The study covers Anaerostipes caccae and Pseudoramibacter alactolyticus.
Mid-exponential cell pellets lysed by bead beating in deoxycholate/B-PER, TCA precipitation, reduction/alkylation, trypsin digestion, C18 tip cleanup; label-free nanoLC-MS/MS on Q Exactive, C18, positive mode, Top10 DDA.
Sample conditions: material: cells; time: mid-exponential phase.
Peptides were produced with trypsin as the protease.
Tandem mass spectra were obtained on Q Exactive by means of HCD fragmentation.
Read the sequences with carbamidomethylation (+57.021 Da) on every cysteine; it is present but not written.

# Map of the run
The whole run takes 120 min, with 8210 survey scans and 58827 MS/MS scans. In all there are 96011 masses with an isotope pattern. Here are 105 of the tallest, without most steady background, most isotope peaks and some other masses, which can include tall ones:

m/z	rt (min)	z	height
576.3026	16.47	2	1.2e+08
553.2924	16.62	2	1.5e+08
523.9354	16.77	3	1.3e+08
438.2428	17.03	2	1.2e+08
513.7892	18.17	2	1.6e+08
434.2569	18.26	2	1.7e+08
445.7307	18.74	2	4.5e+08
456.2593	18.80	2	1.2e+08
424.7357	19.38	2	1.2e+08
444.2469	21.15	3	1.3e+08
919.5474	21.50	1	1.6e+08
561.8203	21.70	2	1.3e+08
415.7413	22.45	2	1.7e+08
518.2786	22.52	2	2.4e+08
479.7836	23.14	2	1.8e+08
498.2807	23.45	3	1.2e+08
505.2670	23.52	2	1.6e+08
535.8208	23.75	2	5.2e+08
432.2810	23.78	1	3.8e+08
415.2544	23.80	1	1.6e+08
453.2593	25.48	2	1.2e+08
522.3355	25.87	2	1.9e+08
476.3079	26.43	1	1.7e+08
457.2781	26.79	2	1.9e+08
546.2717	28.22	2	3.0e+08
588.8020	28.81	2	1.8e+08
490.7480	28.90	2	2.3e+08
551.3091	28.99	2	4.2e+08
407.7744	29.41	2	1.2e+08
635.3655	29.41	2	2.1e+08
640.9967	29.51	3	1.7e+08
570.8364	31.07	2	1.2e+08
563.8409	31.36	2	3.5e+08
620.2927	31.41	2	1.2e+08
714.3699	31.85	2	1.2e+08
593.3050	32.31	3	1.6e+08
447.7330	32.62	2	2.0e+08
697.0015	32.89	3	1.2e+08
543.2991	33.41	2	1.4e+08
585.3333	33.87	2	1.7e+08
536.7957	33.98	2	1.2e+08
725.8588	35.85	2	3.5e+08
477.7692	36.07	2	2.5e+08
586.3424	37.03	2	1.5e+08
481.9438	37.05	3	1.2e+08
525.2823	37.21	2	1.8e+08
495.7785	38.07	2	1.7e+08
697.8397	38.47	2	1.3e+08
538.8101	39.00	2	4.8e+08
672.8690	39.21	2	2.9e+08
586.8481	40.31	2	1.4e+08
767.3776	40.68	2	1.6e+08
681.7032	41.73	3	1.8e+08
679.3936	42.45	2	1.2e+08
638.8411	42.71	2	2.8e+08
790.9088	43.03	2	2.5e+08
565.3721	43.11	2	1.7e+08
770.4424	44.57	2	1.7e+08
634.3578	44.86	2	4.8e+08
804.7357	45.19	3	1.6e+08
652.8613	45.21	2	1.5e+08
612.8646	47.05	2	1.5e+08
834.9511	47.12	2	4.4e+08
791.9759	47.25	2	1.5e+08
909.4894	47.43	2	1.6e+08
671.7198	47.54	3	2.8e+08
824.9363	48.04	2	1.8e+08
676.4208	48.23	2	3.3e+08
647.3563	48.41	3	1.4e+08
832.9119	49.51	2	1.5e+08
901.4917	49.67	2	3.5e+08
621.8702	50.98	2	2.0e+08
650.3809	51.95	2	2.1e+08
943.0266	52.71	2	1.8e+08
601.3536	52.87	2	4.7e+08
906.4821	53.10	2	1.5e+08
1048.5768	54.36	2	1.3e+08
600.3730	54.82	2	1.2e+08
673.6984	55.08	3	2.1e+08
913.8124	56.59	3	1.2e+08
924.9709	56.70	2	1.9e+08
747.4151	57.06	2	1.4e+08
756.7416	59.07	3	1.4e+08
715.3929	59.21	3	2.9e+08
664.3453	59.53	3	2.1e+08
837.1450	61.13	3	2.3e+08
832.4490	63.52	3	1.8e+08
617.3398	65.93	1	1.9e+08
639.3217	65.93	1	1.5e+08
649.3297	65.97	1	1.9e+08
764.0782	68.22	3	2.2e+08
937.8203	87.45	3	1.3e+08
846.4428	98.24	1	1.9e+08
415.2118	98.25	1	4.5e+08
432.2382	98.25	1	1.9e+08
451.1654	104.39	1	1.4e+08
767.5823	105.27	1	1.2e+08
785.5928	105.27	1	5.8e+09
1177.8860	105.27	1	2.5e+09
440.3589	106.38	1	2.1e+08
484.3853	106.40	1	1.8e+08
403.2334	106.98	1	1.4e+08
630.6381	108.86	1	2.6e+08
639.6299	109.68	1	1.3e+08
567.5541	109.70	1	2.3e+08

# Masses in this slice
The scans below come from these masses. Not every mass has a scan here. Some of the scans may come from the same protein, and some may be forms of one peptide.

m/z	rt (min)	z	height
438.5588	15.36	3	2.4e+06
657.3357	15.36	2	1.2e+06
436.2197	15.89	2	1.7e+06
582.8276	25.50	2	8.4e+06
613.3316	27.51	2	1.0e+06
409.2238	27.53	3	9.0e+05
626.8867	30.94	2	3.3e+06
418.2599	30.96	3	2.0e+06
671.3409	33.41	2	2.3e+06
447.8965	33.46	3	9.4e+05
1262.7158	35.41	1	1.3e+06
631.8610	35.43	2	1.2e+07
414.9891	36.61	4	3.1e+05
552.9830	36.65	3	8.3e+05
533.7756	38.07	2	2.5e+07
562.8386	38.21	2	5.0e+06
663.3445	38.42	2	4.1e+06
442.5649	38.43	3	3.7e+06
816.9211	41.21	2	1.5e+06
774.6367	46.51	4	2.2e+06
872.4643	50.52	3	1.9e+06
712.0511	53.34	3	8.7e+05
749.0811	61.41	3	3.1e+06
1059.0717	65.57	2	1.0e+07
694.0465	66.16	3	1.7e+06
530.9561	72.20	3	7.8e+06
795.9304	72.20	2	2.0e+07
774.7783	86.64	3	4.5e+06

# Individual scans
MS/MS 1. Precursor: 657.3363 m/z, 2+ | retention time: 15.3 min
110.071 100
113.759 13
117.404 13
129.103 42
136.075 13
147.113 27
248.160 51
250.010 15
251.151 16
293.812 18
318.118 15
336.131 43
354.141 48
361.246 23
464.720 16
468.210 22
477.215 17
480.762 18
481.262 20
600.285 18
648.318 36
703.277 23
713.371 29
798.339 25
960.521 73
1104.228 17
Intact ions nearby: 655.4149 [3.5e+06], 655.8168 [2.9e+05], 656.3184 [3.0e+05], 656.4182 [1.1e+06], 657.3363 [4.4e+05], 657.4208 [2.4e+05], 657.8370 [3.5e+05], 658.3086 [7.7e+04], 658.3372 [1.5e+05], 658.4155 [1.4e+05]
Peak labels:
ion	m/z
y1	147.113
y2	248.160
y3	361.246
y8	960.521
y8++	480.762
b3	354.141
b6	703.277
b8++	477.215
y1-H2O	129.103
b3-H2O	336.131
b7-H2O	798.339
b8-H2O++	468.210
prec-H2O++	648.318
internal IH	251.151
internal PHDIH	600.285
internal PHDIHI	713.371
imm H	110.071
y8++ 13C	481.262
Candidate peptides: {"ESHPHDIHITK": "99%"}
From: Inosine-5'-monophosphate dehydrogenase (guaB, B0MGB3, Anaerostipes caccae)

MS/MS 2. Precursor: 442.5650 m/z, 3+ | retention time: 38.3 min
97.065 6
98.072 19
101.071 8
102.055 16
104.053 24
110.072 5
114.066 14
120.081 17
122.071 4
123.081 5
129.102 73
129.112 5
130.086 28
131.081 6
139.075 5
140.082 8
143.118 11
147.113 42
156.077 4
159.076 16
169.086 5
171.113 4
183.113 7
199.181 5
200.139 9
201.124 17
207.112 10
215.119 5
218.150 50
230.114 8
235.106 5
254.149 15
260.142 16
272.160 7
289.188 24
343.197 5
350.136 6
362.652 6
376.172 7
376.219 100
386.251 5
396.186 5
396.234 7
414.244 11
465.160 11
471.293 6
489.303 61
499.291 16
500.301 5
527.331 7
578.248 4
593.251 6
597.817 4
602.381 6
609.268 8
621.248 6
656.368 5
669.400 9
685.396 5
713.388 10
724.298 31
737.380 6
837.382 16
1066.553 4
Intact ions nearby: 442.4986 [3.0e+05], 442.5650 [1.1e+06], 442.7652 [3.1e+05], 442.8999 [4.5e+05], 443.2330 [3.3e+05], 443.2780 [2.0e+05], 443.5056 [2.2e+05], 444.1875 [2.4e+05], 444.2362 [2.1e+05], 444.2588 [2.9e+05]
Peak labels:
ion	m/z
y1	147.113
y2	218.150
y3	289.188
y4	376.219
y5	489.303
y6	602.381
y11++	597.817
b2	260.142
b5	609.268
b6	724.298
b6++	362.652
b7	837.382
y1-H2O	129.102
y1-NH3	130.086
y2-H2O	200.139
y2-NH3	201.124
y3-NH3	272.160
y5-H2O	471.293
internal SA-CO	131.081
internal SA	159.076
internal SF-CO	207.112
internal SAA	230.114
internal SF	235.106
internal LSAA	343.197
internal SFD	350.136
internal SFDD	465.160
imm M	104.053
imm F	120.081
Candidate peptides: {"MKSFDDLLSAAK": "99%"}
From: DUF4366 domain-containing protein (ANACAC_03697, B0MJ85, Anaerostipes caccae)

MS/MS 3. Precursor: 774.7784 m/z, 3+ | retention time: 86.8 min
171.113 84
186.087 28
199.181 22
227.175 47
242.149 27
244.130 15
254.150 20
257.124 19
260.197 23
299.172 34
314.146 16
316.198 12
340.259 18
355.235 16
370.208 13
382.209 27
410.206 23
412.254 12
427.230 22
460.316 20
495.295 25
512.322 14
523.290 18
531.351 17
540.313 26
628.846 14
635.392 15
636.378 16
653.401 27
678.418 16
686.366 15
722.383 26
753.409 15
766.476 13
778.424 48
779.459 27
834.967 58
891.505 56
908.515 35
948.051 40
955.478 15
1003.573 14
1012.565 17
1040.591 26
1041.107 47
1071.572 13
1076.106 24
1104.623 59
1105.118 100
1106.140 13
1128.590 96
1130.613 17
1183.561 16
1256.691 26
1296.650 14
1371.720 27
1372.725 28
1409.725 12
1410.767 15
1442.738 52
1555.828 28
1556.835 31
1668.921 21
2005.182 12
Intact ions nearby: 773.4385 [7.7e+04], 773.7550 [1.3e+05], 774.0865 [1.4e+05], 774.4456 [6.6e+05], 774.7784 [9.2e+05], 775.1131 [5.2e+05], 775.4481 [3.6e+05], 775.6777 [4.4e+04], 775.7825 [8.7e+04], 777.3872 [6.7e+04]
Peak labels:
ion	m/z
y2	260.197
y4	460.316
y5	531.351
y6	678.418
y7	779.459
y8	908.515
y9	1071.572
y10	1128.590
y11	1256.691
y11++	628.846
y12	1371.720
y12++	686.366
y13	1442.738
y14	1555.828
y14++	778.424
y15	1668.921
y15++	834.967
y16++	891.505
y17++	948.051
y19++	1040.591
y20++	1076.106
y21++	1104.623
b2	171.113
b3	242.149
b4	299.172
b5	427.230
b6	540.313
b7	653.401
b8	766.476
y18-NH3++	1003.573
b5-NH3	410.206
b6-NH3	523.290
b7-H2O	635.392
b7-NH3	636.378
a6	512.322
internal GQ	186.087
internal LL-CO	199.181
internal LL	227.175
internal DK	244.130
internal AGQ	257.124
internal GAGQ	314.146
internal LLL	340.259
internal QLL	355.235
internal AGQL	370.208
internal GQLL	412.254
y21++ 13C	1105.118
y12 13C	1372.725
y14 13C	1556.835
Candidate peptides: {"LGAGQLLLLADKGYETFASLIK selected as M+1": "99%"}
From: Histidine biosynthesis bifunctional protein HisIE (hisE, B0MDQ3, Anaerostipes caccae)

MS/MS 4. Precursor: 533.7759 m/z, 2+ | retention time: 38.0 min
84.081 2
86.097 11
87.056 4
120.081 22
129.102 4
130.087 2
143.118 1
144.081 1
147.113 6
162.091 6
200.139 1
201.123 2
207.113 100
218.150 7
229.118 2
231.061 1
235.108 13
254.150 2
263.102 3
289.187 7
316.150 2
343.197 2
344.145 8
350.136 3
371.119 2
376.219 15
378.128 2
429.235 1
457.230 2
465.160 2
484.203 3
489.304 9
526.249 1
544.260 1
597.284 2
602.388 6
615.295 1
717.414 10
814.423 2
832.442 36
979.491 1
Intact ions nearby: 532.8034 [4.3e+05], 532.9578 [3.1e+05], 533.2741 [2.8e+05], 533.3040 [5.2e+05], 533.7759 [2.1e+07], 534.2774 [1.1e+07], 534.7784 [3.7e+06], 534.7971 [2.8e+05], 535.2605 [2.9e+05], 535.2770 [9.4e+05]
Against scan 2, this peptide measures about 259.14 Da lighter. Recurring here: scan 2's y1, y2, y3, y4, y5 and y6. Moved by the same mass: that scan's b5 to 350.136 (b3 here), b6 to 465.160 (b4 here).
Peak labels:
ion	m/z
y1	147.113
y2	218.150
y3	289.187
y4	376.219
y5	489.304
y6	602.388
y7	717.414
y8	832.442
b2	235.108
b3	350.136
b4	465.160
y1-H2O	129.102
y1-NH3	130.087
y2-H2O	200.139
y2-NH3	201.123
y8-H2O	814.423
a2	207.113
internal DL	229.118
internal DD	231.061
internal FD	263.102
internal LSAA	343.197
internal DDL	344.145
internal FDD	378.128
internal DLLS	429.235
internal DDLL	457.230
imm K-NH3	84.081
imm L/I	86.097
imm F	120.081
Candidate peptides: {"SFDDLLSAAK": "99%"}
From: DUF4366 domain-containing protein (ANACAC_03697, B0MJ85, Anaerostipes caccae)

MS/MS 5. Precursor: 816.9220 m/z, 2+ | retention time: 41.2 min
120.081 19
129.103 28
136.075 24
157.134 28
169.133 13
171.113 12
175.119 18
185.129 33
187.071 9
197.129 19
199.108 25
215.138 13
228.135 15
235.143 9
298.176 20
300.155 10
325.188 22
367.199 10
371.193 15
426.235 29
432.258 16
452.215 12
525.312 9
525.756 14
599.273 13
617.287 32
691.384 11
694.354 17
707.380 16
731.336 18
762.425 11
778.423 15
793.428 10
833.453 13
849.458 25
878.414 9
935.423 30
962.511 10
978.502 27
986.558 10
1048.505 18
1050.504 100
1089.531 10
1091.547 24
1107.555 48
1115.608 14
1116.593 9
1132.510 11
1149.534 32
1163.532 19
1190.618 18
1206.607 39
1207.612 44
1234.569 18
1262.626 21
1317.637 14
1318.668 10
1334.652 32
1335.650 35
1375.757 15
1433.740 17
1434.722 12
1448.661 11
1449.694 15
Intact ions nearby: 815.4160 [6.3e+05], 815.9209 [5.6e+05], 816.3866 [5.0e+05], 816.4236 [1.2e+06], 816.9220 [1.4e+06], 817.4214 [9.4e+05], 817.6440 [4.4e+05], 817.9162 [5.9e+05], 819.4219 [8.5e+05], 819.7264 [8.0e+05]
Peak labels:
ion	m/z
y6	617.287
y7	731.336
y9	935.423
y10	1048.505
y11	1163.532
y12	1234.569
b2	185.129
y1-H2O	129.103
y6-H2O	599.273
a2	157.134
imm F	120.081
Candidate peptides: {"AILTADLGFNPSNDGK": "90%"}
From: Ribosome-recycling factor (frr, E6MF54, Pseudoramibacter alactolyticus)

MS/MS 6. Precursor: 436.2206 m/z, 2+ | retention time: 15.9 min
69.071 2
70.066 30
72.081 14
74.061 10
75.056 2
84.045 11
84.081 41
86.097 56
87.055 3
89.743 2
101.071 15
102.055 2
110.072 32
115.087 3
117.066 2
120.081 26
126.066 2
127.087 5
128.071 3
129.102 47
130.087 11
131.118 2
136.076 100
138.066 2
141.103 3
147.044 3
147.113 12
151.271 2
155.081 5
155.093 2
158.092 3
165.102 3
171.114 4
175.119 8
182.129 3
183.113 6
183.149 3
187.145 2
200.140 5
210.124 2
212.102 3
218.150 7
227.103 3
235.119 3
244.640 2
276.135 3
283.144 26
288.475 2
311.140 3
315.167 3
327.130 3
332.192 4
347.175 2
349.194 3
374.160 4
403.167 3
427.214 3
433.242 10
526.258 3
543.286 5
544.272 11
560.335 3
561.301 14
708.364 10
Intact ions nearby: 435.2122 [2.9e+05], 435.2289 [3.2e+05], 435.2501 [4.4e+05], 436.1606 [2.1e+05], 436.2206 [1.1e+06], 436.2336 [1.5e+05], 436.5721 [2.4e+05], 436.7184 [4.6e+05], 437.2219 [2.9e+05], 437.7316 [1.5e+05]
Peak labels:
ion	m/z
y1	147.113
y2	218.150
y3	332.192
y4	433.242
y5	561.301
y6	708.364
b2	311.140
y1-H2O	129.102
y1-NH3	130.087
y2-H2O	200.140
y3-NH3	315.167
y5-H2O	543.286
y5-NH3	544.272
a2	283.144
prec-H2O++	427.214
imm T	74.061
imm Q-NH3	84.045
imm K-NH3	84.081
imm N	87.055
imm Q	101.071
imm F	120.081
imm Y	136.076
Candidate peptides: {"YFQTNAK": "99%"}
From: Inosine-5'-monophosphate dehydrogenase (guaB, B0MGB3, Anaerostipes caccae)

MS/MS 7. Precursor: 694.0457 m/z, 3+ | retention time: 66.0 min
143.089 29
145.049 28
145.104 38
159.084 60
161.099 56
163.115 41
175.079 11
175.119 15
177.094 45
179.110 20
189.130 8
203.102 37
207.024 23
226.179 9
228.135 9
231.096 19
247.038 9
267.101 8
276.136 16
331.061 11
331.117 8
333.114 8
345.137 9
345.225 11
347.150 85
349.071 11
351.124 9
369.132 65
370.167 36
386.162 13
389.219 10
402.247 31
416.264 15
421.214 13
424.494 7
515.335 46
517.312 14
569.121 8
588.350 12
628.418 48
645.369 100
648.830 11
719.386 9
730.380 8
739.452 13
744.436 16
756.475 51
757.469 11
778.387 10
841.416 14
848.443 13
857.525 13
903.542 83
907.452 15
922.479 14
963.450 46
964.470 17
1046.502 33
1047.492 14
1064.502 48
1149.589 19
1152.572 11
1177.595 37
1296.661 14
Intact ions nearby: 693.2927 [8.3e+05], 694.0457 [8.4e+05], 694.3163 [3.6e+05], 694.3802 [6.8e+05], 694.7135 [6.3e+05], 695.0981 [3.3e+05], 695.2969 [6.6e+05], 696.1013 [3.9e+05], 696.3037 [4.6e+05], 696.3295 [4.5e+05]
Peak labels:
ion	m/z
y1	175.119
y3	345.225
y4	402.247
y5	515.335
y6	628.418
y7	756.475
y8	903.542
b7	719.386
b9	963.450
b10	1064.502
b11	1177.595
y7-NH3	739.452
b10-H2O	1046.502
b10-NH3	1047.492
a11	1149.589
internal LGG	228.135
internal IFQ	389.219
Candidate peptides: {"VAYRGTAEDTIFQLLGGLR": "99%"}
From: Inosine-5'-monophosphate dehydrogenase (guaB, B0MGB3, Anaerostipes caccae)

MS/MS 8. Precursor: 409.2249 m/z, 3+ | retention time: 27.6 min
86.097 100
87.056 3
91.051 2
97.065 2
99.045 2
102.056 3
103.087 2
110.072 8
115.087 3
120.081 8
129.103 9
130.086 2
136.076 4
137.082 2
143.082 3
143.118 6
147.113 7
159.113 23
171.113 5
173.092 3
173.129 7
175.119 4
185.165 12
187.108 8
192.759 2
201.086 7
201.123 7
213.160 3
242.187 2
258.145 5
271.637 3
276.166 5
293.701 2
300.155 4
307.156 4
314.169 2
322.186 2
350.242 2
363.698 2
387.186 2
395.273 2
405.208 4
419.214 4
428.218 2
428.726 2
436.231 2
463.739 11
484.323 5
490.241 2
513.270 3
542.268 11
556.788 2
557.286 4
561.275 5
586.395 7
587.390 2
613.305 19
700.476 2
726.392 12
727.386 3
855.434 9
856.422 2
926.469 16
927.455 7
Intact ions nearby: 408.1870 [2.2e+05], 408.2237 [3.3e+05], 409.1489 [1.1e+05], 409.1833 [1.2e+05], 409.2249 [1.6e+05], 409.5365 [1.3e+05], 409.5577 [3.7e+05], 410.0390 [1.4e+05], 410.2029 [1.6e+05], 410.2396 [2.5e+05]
Peak labels:
ion	m/z
y1	175.119
y2	276.166
y3	405.208
y4	542.268
y4++	271.637
y5	613.305
y5++	307.156
y6	726.392
y6++	363.698
y7	855.434
y7++	428.218
y8	926.469
y8++	463.739
y9++	513.270
y10++	556.788
b2	201.123
y7-H2O++	419.214
a2	173.129
internal VA-CO	143.118
internal SV-CO	159.113
internal VA	171.113
internal AE-CO	173.092
internal SV	187.108
internal AE	201.086
internal SVA	258.145
internal VAE	300.155
internal AEL	314.169
internal LAH	322.186
internal SVAE	387.186
imm L/I	86.097
imm E	102.056
imm H	110.072
Candidate peptides: {"ISVAELAHETR": "99%"}
From: Rubredoxin (HMP0721_2223, E6MJN8, Pseudoramibacter alactolyticus)

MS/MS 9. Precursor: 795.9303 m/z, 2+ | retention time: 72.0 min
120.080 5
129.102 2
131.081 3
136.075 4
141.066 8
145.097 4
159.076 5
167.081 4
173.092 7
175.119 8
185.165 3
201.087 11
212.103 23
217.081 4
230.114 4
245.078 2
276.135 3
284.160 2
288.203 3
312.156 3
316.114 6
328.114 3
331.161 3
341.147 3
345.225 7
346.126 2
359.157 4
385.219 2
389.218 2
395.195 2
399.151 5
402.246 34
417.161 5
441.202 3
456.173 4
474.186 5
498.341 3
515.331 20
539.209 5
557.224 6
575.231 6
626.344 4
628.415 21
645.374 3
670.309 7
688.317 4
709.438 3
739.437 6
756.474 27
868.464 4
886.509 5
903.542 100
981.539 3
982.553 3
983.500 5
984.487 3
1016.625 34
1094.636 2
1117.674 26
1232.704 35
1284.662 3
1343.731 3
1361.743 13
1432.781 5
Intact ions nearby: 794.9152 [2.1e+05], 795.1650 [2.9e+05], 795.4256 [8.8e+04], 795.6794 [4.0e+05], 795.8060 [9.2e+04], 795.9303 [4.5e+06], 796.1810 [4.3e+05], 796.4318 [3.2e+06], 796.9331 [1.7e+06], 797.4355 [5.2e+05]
Against scan 7, the neutral mass is about 489.27 Da lighter. The peaks in common include that scan's y1, y3, y4, y5, y6, y7 and y8. Moved by the same mass: scan 7's b7 to 230.114 (b3 here), b9 to 474.186 (b5 here), b10 to 575.231 (b6 here), b11 to 688.317 (b7 here).
Peak labels:
ion	m/z
y1	175.119
y2	288.203
y3	345.225
y4	402.246
y5	515.331
y6	628.415
y7	756.474
y8	903.542
y9	1016.625
y10	1117.674
y11	1232.704
y12	1361.743
y13	1432.781
b2	159.076
b3	230.114
b4	359.157
b5	474.186
b6	575.231
b7	688.317
y4-NH3	385.219
y8-NH3	886.509
y12-H2O	1343.731
b2-H2O	141.066
b3-H2O	212.103
b4-H2O	341.147
b5-H2O	456.173
b6-H2O	557.224
b7-H2O	670.309
a2	131.081
a4	331.161
internal TA-CO	145.097
internal TA	173.092
internal AE	201.087
internal DT	217.081
internal ED	245.078
internal FQ	276.135
internal AED	316.114
internal EDT-H2O	328.114
internal EDT	346.126
internal IFQ	389.218
internal TAED	417.161
imm F	120.080
Candidate peptides: {"GTAEDTIFQLLGGLR": "99%"}
From: Inosine-5'-monophosphate dehydrogenase (guaB, B0MGB3, Anaerostipes caccae)

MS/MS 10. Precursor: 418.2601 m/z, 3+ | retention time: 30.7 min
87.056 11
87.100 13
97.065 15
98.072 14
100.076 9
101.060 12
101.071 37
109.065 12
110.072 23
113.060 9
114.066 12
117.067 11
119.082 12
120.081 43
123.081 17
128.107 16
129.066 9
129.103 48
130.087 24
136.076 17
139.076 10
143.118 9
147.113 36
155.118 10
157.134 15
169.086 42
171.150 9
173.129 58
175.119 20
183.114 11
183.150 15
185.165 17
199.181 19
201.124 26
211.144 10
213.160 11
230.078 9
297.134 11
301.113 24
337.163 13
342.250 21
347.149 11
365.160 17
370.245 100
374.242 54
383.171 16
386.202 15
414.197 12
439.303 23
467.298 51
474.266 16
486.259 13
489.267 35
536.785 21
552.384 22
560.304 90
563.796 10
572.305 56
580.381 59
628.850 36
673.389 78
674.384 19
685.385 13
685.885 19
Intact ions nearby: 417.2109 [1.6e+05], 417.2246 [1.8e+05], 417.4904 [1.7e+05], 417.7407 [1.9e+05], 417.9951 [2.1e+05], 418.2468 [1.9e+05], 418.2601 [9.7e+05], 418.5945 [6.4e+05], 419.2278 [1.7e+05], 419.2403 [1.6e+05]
Peak labels:
ion	m/z
y1	147.113
y4	374.242
y5	489.267
y6	560.304
y7	673.389
b4	370.245
b5	467.298
b6	580.381
y1-H2O	129.103
y1-NH3	130.087
b2-NH3	183.114
b3-H2O++	120.081
a4	342.250
a5	439.303
a6	552.384
internal DGG	230.078
internal ADGG	301.113
Candidate peptides: {"KAGIPIIADGGIK": "99%"}
From: Inosine-5'-monophosphate dehydrogenase (guaB, B0MGB3, Anaerostipes caccae)

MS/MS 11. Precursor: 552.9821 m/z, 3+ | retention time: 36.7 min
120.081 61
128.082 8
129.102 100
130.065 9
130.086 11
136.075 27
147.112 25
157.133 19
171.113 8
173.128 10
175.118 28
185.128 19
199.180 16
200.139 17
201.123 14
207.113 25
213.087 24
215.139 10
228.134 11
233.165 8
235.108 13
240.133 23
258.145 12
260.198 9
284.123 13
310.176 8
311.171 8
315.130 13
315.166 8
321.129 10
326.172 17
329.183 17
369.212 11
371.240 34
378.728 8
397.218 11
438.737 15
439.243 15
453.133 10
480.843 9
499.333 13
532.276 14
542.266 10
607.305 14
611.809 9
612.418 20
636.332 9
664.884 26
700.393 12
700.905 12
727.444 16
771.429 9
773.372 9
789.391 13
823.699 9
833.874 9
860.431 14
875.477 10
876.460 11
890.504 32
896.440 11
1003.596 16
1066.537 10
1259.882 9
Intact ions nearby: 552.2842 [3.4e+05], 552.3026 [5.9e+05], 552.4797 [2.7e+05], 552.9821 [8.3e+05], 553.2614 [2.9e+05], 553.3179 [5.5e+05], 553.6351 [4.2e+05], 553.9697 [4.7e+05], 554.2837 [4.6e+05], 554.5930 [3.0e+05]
Peak labels:
ion	m/z
y1	175.118
y3	371.240
y4	499.333
y5	612.418
y6	727.444
y7	890.504
y8	1003.596
y11++	664.884
y12++	700.393
b2	258.145
b3	329.183
b2-H2O	240.133
b3-H2O	311.171
b6-H2O	636.332
internal APD	284.123
internal PDI	326.172
imm Y	136.075
Candidate peptides: {"EKAPDILYDLKPVR": "99%"}
From: Rubredoxin (ANACAC_00513, B0MAD8, Anaerostipes caccae)

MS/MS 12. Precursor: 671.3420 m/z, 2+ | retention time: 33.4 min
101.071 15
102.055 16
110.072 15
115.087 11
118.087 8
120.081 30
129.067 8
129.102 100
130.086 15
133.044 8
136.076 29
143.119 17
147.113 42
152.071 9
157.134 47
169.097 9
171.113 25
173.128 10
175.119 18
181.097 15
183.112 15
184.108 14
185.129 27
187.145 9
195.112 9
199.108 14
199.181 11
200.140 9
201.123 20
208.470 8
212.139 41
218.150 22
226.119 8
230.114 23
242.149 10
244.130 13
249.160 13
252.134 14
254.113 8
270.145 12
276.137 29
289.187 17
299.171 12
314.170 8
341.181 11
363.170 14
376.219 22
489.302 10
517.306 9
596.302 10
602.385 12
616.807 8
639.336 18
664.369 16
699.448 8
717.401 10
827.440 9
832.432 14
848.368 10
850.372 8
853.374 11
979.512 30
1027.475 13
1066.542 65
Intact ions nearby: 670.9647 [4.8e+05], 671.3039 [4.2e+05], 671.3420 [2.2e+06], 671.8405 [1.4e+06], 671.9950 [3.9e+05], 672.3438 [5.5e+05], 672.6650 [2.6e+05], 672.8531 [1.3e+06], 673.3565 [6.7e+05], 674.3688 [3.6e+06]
Compared with scan 2, the neutral mass is about 16.00 Da heavier. Shared peaks include that scan's y1, y2, y3, y4, y5 and y6. Moved by the same mass: scan 2's b2 to 276.137, b7 to 853.374.
Peak labels:
ion	m/z
y1	147.113
y2	218.150
y3	289.187
y4	376.219
y5	489.302
y6	602.385
y8	832.432
y9	979.512
y10	1066.542
b2	276.137
b3	363.170
b7	853.374
y1-H2O	129.102
y1-NH3	130.086
y2-H2O	200.140
y2-NH3	201.123
b2-CH4SO	212.139
b3-CH4SO	299.171
prec-CH4SO++	639.336
internal SAA	230.114
imm F	120.081
Candidate peptides: {"M(ox)KSFDDLLSAAK": "99%"}
From: DUF4366 domain-containing protein (ANACAC_03697, B0MJ85, Anaerostipes caccae)

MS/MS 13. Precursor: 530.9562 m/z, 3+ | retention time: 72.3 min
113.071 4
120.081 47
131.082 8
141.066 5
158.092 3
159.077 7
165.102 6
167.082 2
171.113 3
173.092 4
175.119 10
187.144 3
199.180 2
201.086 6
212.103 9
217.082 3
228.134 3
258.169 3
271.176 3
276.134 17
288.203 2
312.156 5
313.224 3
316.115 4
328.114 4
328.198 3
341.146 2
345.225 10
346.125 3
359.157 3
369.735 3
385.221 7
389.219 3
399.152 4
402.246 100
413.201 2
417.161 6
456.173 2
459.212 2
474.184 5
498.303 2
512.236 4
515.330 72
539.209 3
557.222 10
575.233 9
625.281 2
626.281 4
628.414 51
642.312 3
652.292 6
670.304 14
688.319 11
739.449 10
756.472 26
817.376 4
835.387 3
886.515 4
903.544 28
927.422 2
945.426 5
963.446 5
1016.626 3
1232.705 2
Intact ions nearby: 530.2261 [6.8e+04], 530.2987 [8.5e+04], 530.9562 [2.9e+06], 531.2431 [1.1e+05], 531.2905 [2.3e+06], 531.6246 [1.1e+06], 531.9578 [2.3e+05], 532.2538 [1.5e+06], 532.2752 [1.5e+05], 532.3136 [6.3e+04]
The same neutral mass as scan 9, at another charge and at about the same time. Shared peaks include that scan's y3, y4, y5, y6, y7, y8, y9 and y11.
Peak labels:
ion	m/z
y1	175.119
y2	288.203
y3	345.225
y4	402.246
y5	515.330
y5++	258.169
y6	628.414
y7	756.472
y8	903.544
y9	1016.626
y11	1232.705
b2	159.077
b4	359.157
b5	474.184
b6	575.233
b7	688.319
b8	835.387
b9	963.446
y1-NH3	158.092
y2-NH3	271.176
y3-NH3	328.198
y4-NH3	385.221
y5-NH3	498.303
y7-NH3	739.449
y8-NH3	886.515
b2-H2O	141.066
b3-H2O	212.103
b4-H2O	341.146
b5-H2O	456.173
b6-H2O	557.222
b7-H2O	670.304
b8-H2O	817.376
b9-H2O	945.426
a2	131.082
internal LG	171.113
internal TA	173.092
internal AE	201.086
internal DT	217.082
internal LGG	228.134
internal FQ	276.134
internal AED	316.115
internal EDT-H2O	328.114
internal EDT	346.125
internal IFQ	389.219
internal TAED	417.161
internal EDTI	459.212
imm F	120.081
Candidate peptides: {"GTAEDTIFQLLGGLR": "99%"}
From: Inosine-5'-monophosphate dehydrogenase (guaB, B0MGB3, Anaerostipes caccae)

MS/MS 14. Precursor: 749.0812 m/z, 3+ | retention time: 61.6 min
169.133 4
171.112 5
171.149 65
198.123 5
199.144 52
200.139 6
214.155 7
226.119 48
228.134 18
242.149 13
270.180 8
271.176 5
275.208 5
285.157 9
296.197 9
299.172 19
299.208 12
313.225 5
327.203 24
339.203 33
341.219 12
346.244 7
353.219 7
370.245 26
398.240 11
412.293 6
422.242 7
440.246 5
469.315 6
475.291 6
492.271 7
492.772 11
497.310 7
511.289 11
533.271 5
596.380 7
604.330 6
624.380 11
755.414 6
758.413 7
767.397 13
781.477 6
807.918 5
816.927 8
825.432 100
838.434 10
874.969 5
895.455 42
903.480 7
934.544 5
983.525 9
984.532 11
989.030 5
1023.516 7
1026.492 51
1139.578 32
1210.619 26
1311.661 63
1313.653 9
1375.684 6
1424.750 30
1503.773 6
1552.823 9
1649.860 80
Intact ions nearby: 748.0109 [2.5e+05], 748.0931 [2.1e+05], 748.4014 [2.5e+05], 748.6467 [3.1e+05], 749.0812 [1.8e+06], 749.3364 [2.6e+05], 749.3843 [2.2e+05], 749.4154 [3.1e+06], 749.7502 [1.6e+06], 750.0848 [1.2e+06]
Peak labels:
ion	m/z
y2	275.208
y3	346.244
y4	475.291
y5	604.330
y6	767.397
y7	838.434
y8	895.455
y9	1026.492
y10	1139.578
y11	1210.619
y12	1311.661
y13	1424.750
y14	1552.823
y15	1649.860
y15++	825.432
y16++	874.969
y17++	903.480
b2	199.144
b3	270.180
b4	327.203
b6	497.310
b7	596.380
y15-NH3++	816.927
a2	171.149
a4	299.208
a6	469.315
internal VA	171.112
internal PQ-CO	198.123
internal AK	200.139
internal QI-CO	214.155
internal PQ	226.119
internal VAG	228.134
internal QI	242.149
internal AGIG	299.172
internal PQI	339.203
internal VAGI	341.219
internal PQITA	511.289
Candidate peptides: {"VVAGIGVPQITAIMGAYEEAKK": "99%"}
From: Inosine-5'-monophosphate dehydrogenase (guaB, B0MGB3, Anaerostipes caccae)

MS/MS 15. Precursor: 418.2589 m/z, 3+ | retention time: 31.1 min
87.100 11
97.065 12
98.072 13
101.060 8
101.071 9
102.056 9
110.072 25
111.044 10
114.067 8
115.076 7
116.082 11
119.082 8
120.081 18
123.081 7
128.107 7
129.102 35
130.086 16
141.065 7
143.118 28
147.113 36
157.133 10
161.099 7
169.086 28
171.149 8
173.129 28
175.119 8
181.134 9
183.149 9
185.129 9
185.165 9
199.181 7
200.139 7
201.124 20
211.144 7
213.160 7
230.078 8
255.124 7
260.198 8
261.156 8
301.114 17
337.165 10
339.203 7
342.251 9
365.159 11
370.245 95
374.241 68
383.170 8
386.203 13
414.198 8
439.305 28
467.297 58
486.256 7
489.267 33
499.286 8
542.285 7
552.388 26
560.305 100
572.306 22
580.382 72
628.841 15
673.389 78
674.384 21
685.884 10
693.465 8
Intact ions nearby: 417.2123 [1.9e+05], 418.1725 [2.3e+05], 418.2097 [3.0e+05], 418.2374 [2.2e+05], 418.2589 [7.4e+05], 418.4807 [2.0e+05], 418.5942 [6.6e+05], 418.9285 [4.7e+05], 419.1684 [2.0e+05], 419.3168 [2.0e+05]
Same precursor as scan 10 and at about the same time. Recurring here: scan 10's b4, b5, b6, y1, y4, y5, y6 and y7.
Peak labels:
ion	m/z
y1	147.113
y2	260.198
y4	374.241
y5	489.267
y6	560.305
y7	673.389
b2	200.139
b4	370.245
b5	467.297
b6	580.382
b7	693.465
y1-H2O	129.102
y1-NH3	130.086
b3-H2O++	120.081
a4	342.251
a5	439.305
a6	552.388
internal IA-CO	157.133
internal IP-CO	183.149
internal IA	185.129
internal IP	211.144
internal DGG	230.078
internal ADGG	301.114
internal AGIP	339.203
Candidate peptides: {"KAGIPIIADGGIK": "99%"}
From: Inosine-5'-monophosphate dehydrogenase (guaB, B0MGB3, Anaerostipes caccae)

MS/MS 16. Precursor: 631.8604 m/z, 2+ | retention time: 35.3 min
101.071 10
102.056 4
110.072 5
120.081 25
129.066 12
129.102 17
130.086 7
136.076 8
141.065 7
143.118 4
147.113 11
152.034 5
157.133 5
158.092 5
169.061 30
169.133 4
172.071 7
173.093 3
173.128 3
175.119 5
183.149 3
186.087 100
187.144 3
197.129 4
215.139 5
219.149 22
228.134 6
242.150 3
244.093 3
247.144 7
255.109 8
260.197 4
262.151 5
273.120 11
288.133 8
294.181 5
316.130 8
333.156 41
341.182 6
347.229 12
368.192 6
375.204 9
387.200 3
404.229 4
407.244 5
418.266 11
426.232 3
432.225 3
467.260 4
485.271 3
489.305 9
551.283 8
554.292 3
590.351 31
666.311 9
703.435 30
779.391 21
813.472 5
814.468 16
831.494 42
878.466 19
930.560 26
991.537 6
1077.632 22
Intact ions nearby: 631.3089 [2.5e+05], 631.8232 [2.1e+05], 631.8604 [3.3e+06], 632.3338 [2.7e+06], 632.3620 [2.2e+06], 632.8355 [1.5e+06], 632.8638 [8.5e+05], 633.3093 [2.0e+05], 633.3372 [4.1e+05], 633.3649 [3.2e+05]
Peak labels:
ion	m/z
y1	147.113
y2	260.197
y3	347.229
y4	418.266
y5	489.305
y6	590.351
y7	703.435
y8	831.494
y9	930.560
y10	1077.632
b2	186.087
b3	333.156
b4	432.225
y1-H2O	129.102
y1-NH3	130.086
y8-NH3	814.468
y8-H2O++	407.244
b2-NH3	169.061
b3-NH3	316.130
a2	158.092
a4	404.229
internal TA	173.093
internal IT-CO	187.144
internal IT-H2O	197.129
internal IT	215.139
internal FV-CO	219.149
internal VQ	228.134
internal QI	242.150
internal FV	247.144
internal QFV	375.204
imm Q	101.071
imm F	120.081
Candidate peptides: {"GQFVQITAASLK": "99%"}
From: Inosine-5'-monophosphate dehydrogenase (guaB, B0MGB3, Anaerostipes caccae)
Probably mixed in: GNTLVIDGAEFK, charge 2, m/z 632.33; its peaks: b2 172.071, b3 273.120, y2 294.181, b5 485.271, y5 551.283, y6 666.311, y7 779.391, y8 878.466

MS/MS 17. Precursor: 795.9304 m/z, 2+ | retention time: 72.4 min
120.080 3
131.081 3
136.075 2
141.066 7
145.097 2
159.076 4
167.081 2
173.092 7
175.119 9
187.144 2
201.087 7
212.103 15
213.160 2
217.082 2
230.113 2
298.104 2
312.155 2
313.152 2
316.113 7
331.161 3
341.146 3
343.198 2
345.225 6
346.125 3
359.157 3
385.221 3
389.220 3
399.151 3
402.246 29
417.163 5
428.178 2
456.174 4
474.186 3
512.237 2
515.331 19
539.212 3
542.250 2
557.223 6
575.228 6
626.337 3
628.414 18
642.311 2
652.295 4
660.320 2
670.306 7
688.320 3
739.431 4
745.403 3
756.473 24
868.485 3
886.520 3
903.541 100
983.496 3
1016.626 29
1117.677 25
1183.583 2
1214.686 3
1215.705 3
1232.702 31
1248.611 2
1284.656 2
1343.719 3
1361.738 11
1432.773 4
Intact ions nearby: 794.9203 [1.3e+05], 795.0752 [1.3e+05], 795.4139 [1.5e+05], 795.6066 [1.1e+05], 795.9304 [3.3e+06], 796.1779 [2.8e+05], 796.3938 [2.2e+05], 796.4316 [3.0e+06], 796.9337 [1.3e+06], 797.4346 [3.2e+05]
Same precursor as scan 9 and at about the same time. Shared peaks include that scan's y6, y7, y8, y9, y10, y11, y12 and y13.
Peak labels:
ion	m/z
y1	175.119
y3	345.225
y4	402.246
y5	515.331
y6	628.414
y7	756.473
y8	903.541
y9	1016.626
y10	1117.677
y11	1232.702
y12	1361.738
y13	1432.773
b2	159.076
b3	230.113
b4	359.157
b5	474.186
b6	575.228
b7	688.320
y4-NH3	385.221
y8-NH3	886.520
y11-H2O	1214.686
b2-H2O	141.066
b3-H2O	212.103
b4-H2O	341.146
b5-H2O	456.174
b6-H2O	557.223
b7-H2O	670.306
a2	131.081
a4	331.161
a7	660.320
internal TA-CO	145.097
internal TA	173.092
internal AE	201.087
internal DT	217.082
internal AED-H2O	298.104
internal AED	316.113
internal EDT	346.125
internal IFQ	389.220
internal TAED	417.163
imm F	120.080
Candidate peptides: {"GTAEDTIFQLLGGLR": "99%"}
From: Inosine-5'-monophosphate dehydrogenase (guaB, B0MGB3, Anaerostipes caccae)

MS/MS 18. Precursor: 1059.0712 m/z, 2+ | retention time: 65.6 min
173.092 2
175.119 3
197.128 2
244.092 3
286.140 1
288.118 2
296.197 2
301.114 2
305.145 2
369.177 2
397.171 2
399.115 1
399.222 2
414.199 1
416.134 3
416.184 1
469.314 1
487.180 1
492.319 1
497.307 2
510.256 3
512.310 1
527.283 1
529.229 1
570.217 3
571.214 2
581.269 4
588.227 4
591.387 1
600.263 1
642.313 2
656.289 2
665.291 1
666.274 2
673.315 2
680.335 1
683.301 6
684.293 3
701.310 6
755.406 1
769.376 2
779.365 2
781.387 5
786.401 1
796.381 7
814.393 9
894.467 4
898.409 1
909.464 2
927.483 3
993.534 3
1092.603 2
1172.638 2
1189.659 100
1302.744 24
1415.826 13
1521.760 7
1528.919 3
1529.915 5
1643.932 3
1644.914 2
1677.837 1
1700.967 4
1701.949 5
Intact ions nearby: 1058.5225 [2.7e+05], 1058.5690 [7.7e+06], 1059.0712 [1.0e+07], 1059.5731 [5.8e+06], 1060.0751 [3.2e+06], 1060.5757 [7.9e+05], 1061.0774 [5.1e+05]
Peak labels:
ion	m/z
y1	175.119
y4	581.269
y5	680.335
y6	781.387
y7	894.467
y8	993.534
y9	1092.603
y10	1189.659
y11	1302.744
y12	1415.826
y13	1528.919
y14	1643.932
y15	1700.967
b2	173.092
b3	288.118
b4	416.184
b6	588.227
b7	701.310
b8	814.393
b9	927.483
y10-NH3	1172.638
b6-H2O	570.217
b7-H2O	683.301
b7-NH3	684.293
b8-H2O	796.381
b9-H2O	909.464
a7	673.315
a8	786.401
internal PV	197.128
internal DQ	244.092
internal GDL	286.140
internal PVV	296.197
internal DQG	301.114
internal GDLL	399.222
internal QGDL	414.199
y13 13C	1529.915
Candidate peptides: {"TADQGDLLIPVVITVYQDR selected as M+1": "90%"}
From: Large ribosomal subunit protein uL11 (rplK, B0MHB0, Anaerostipes caccae)

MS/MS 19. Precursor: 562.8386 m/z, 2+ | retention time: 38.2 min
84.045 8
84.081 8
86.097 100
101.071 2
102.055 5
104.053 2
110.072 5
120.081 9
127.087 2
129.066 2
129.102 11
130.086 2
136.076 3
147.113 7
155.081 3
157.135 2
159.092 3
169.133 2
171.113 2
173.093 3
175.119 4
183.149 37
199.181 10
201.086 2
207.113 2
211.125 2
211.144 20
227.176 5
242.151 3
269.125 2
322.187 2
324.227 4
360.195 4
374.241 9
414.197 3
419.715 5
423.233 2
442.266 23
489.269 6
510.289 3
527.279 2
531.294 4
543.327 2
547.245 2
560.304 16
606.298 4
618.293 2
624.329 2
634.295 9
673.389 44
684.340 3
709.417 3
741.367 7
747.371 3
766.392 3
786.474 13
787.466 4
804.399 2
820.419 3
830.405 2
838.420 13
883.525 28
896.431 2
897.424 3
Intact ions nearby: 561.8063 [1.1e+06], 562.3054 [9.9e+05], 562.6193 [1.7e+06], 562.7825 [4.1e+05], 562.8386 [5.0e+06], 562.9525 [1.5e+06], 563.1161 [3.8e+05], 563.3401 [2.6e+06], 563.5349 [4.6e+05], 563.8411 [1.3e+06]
Compared with scan 15, the neutral mass is about 128.09 Da lighter. Recurring here: scan 15's y1, y4, y5, y6 and y7. Shifted by that mass: that scan's b4 to 242.151 (b3 here).
Peak labels:
ion	m/z
y1	147.113
y4	374.241
y5	489.269
y6	560.304
y7	673.389
y8	786.474
y9	883.525
y9++	442.266
b2	129.066
b3	242.151
y1-H2O	129.102
y1-NH3	130.086
a2	101.071
internal GI	171.113
internal IP-CO	183.149
internal II-CO	199.181
internal IP	211.144
internal II	227.176
internal IPI	324.227
imm K-NH3	84.081
imm L/I	86.097
Candidate peptides: {"AGIPIIADGGIK": "99%"}
From: Inosine-5'-monophosphate dehydrogenase (guaB, B0MGB3, Anaerostipes caccae)

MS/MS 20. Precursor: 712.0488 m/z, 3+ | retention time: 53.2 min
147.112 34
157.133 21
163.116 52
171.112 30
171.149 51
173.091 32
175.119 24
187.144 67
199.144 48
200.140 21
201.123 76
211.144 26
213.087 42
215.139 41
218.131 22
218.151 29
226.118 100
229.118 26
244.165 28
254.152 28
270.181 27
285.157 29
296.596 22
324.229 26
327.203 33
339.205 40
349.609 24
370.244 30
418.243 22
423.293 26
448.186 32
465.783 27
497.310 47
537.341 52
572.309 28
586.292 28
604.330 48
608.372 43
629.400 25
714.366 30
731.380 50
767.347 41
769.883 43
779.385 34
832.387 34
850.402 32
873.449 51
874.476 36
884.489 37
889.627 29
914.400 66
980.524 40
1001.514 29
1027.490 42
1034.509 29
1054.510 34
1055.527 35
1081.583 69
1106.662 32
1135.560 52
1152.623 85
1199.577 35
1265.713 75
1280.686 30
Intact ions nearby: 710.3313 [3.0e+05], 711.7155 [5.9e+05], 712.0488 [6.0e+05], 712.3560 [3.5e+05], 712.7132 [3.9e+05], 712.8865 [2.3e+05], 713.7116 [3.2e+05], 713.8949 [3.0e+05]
Peak labels:
ion	m/z
y1	147.112
y2	218.151
y7	767.347
y8	914.400
y9	1027.490
y11	1199.577
b2	199.144
b3	270.181
b4	327.203
b6	497.310
b12	1106.662
y2-H2O	200.140
y2-NH3	201.123
y8-CH4SO	850.402
y11-CH4SO	1135.560
a2	171.149
internal GVP	254.152
internal PQI	339.205
Candidate peptides: {"VVAGIGVPQITAIM(ox)GAYEEAK selected as M+1": "98%"}
From: Inosine-5'-monophosphate dehydrogenase (guaB, B0MGB3, Anaerostipes caccae)

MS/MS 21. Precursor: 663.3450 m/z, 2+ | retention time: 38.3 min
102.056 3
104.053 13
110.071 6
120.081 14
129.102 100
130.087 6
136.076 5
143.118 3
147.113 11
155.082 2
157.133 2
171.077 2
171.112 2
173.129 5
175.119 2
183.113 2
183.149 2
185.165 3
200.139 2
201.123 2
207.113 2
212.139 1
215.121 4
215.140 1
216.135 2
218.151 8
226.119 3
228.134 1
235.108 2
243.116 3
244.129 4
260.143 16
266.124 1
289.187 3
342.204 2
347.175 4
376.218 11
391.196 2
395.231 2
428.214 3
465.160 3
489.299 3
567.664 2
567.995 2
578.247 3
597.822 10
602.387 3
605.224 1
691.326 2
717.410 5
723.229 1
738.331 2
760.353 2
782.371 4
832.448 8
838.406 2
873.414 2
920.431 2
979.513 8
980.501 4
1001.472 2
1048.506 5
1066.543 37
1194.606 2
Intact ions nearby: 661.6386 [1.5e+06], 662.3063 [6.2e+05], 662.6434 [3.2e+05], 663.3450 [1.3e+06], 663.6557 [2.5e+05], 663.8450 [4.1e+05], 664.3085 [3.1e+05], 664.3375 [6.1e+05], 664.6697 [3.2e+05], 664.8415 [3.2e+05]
The same neutral mass as scan 2, at another charge and at about the same time. The peaks in common include that scan's b2, y1, y2, y3, y4, y5, y6 and y11++.
Peak labels:
ion	m/z
y1	147.113
y2	218.151
y3	289.187
y4	376.218
y5	489.299
y6	602.387
y7	717.410
y8	832.448
y9	979.513
y10	1066.543
y11++	597.822
b2	260.143
b3	347.175
y1-H2O	129.102
y1-NH3	130.087
y2-H2O	200.139
y2-NH3	201.123
b2-NH3	243.116
internal SF-CO	207.113
internal KS	216.135
internal SF	235.108
internal DLL	342.204
internal SFDD	465.160
imm M	104.053
imm F	120.081
Candidate peptides: {"MKSFDDLLSAAK": "99%"}
From: DUF4366 domain-containing protein (ANACAC_03697, B0MJ85, Anaerostipes caccae)

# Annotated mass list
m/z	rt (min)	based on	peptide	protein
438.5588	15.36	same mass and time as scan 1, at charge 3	ESHPHDIHITK	guaB
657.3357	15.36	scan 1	ESHPHDIHITK	guaB
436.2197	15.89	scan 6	YFQTNAK	guaB
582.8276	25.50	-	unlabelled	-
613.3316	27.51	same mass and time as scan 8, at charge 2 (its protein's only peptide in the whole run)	ISVAELAHETR	Rubredoxin (E6MJN8) (rests on one peptide)
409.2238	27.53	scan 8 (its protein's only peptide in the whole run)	ISVAELAHETR	Rubredoxin (E6MJN8) (rests on one peptide)
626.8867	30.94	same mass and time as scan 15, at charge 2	KAGIPIIADGGIK	guaB
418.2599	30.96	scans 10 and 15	KAGIPIIADGGIK	guaB
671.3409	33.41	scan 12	M(ox)KSFDDLLSAAK	DUF4366 domain-containing protein (B0MJ85)
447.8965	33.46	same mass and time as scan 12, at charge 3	M(ox)KSFDDLLSAAK	DUF4366 domain-containing protein (B0MJ85)
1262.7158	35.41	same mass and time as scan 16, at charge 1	GQFVQITAASLK	guaB
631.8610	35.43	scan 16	GQFVQITAASLK	guaB
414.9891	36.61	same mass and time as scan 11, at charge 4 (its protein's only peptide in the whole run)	EKAPDILYDLKPVR	Rubredoxin (B0MAD8) (rests on one peptide)
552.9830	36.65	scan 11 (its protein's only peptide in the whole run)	EKAPDILYDLKPVR	Rubredoxin (B0MAD8) (rests on one peptide)
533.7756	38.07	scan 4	SFDDLLSAAK	DUF4366 domain-containing protein (B0MJ85)
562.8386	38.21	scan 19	AGIPIIADGGIK	guaB
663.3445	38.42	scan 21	MKSFDDLLSAAK	DUF4366 domain-containing protein (B0MJ85)
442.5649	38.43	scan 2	MKSFDDLLSAAK	DUF4366 domain-containing protein (B0MJ85)
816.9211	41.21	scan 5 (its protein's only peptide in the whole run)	AILTADLGFNPSNDGK	frr (rests on one peptide)
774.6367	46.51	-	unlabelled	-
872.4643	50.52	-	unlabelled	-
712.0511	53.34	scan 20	VVAGIGVPQITAIM(ox)GAYEEAK selected as M+1	guaB
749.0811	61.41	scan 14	VVAGIGVPQITAIMGAYEEAKK	guaB
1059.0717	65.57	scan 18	TADQGDLLIPVVITVYQDR selected as M+1	rplK
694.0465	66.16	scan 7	VAYRGTAEDTIFQLLGGLR	guaB
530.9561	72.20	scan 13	GTAEDTIFQLLGGLR	guaB
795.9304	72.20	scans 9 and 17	GTAEDTIFQLLGGLR	guaB
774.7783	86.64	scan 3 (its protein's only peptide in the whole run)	LGAGQLLLLADKGYETFASLIK selected as M+1	hisE (rests on one peptide)

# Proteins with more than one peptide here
- Scans 1, 6, 7, 9, 10, 13, 14, 15, 16, 17, 19 and 20: 9 peptides of Inosine-5'-monophosphate dehydrogenase (guaB, B0MGB3, Anaerostipes caccae). These scans cover residues 307-340, 400-406, 417-435 and 453-475 of its 484 residues.
- Scans 2, 4, 12 and 21: 2 peptides of DUF4366 domain-containing protein (ANACAC_03697, B0MJ85, Anaerostipes caccae). These scans cover residues 1-12 of its 87 residues.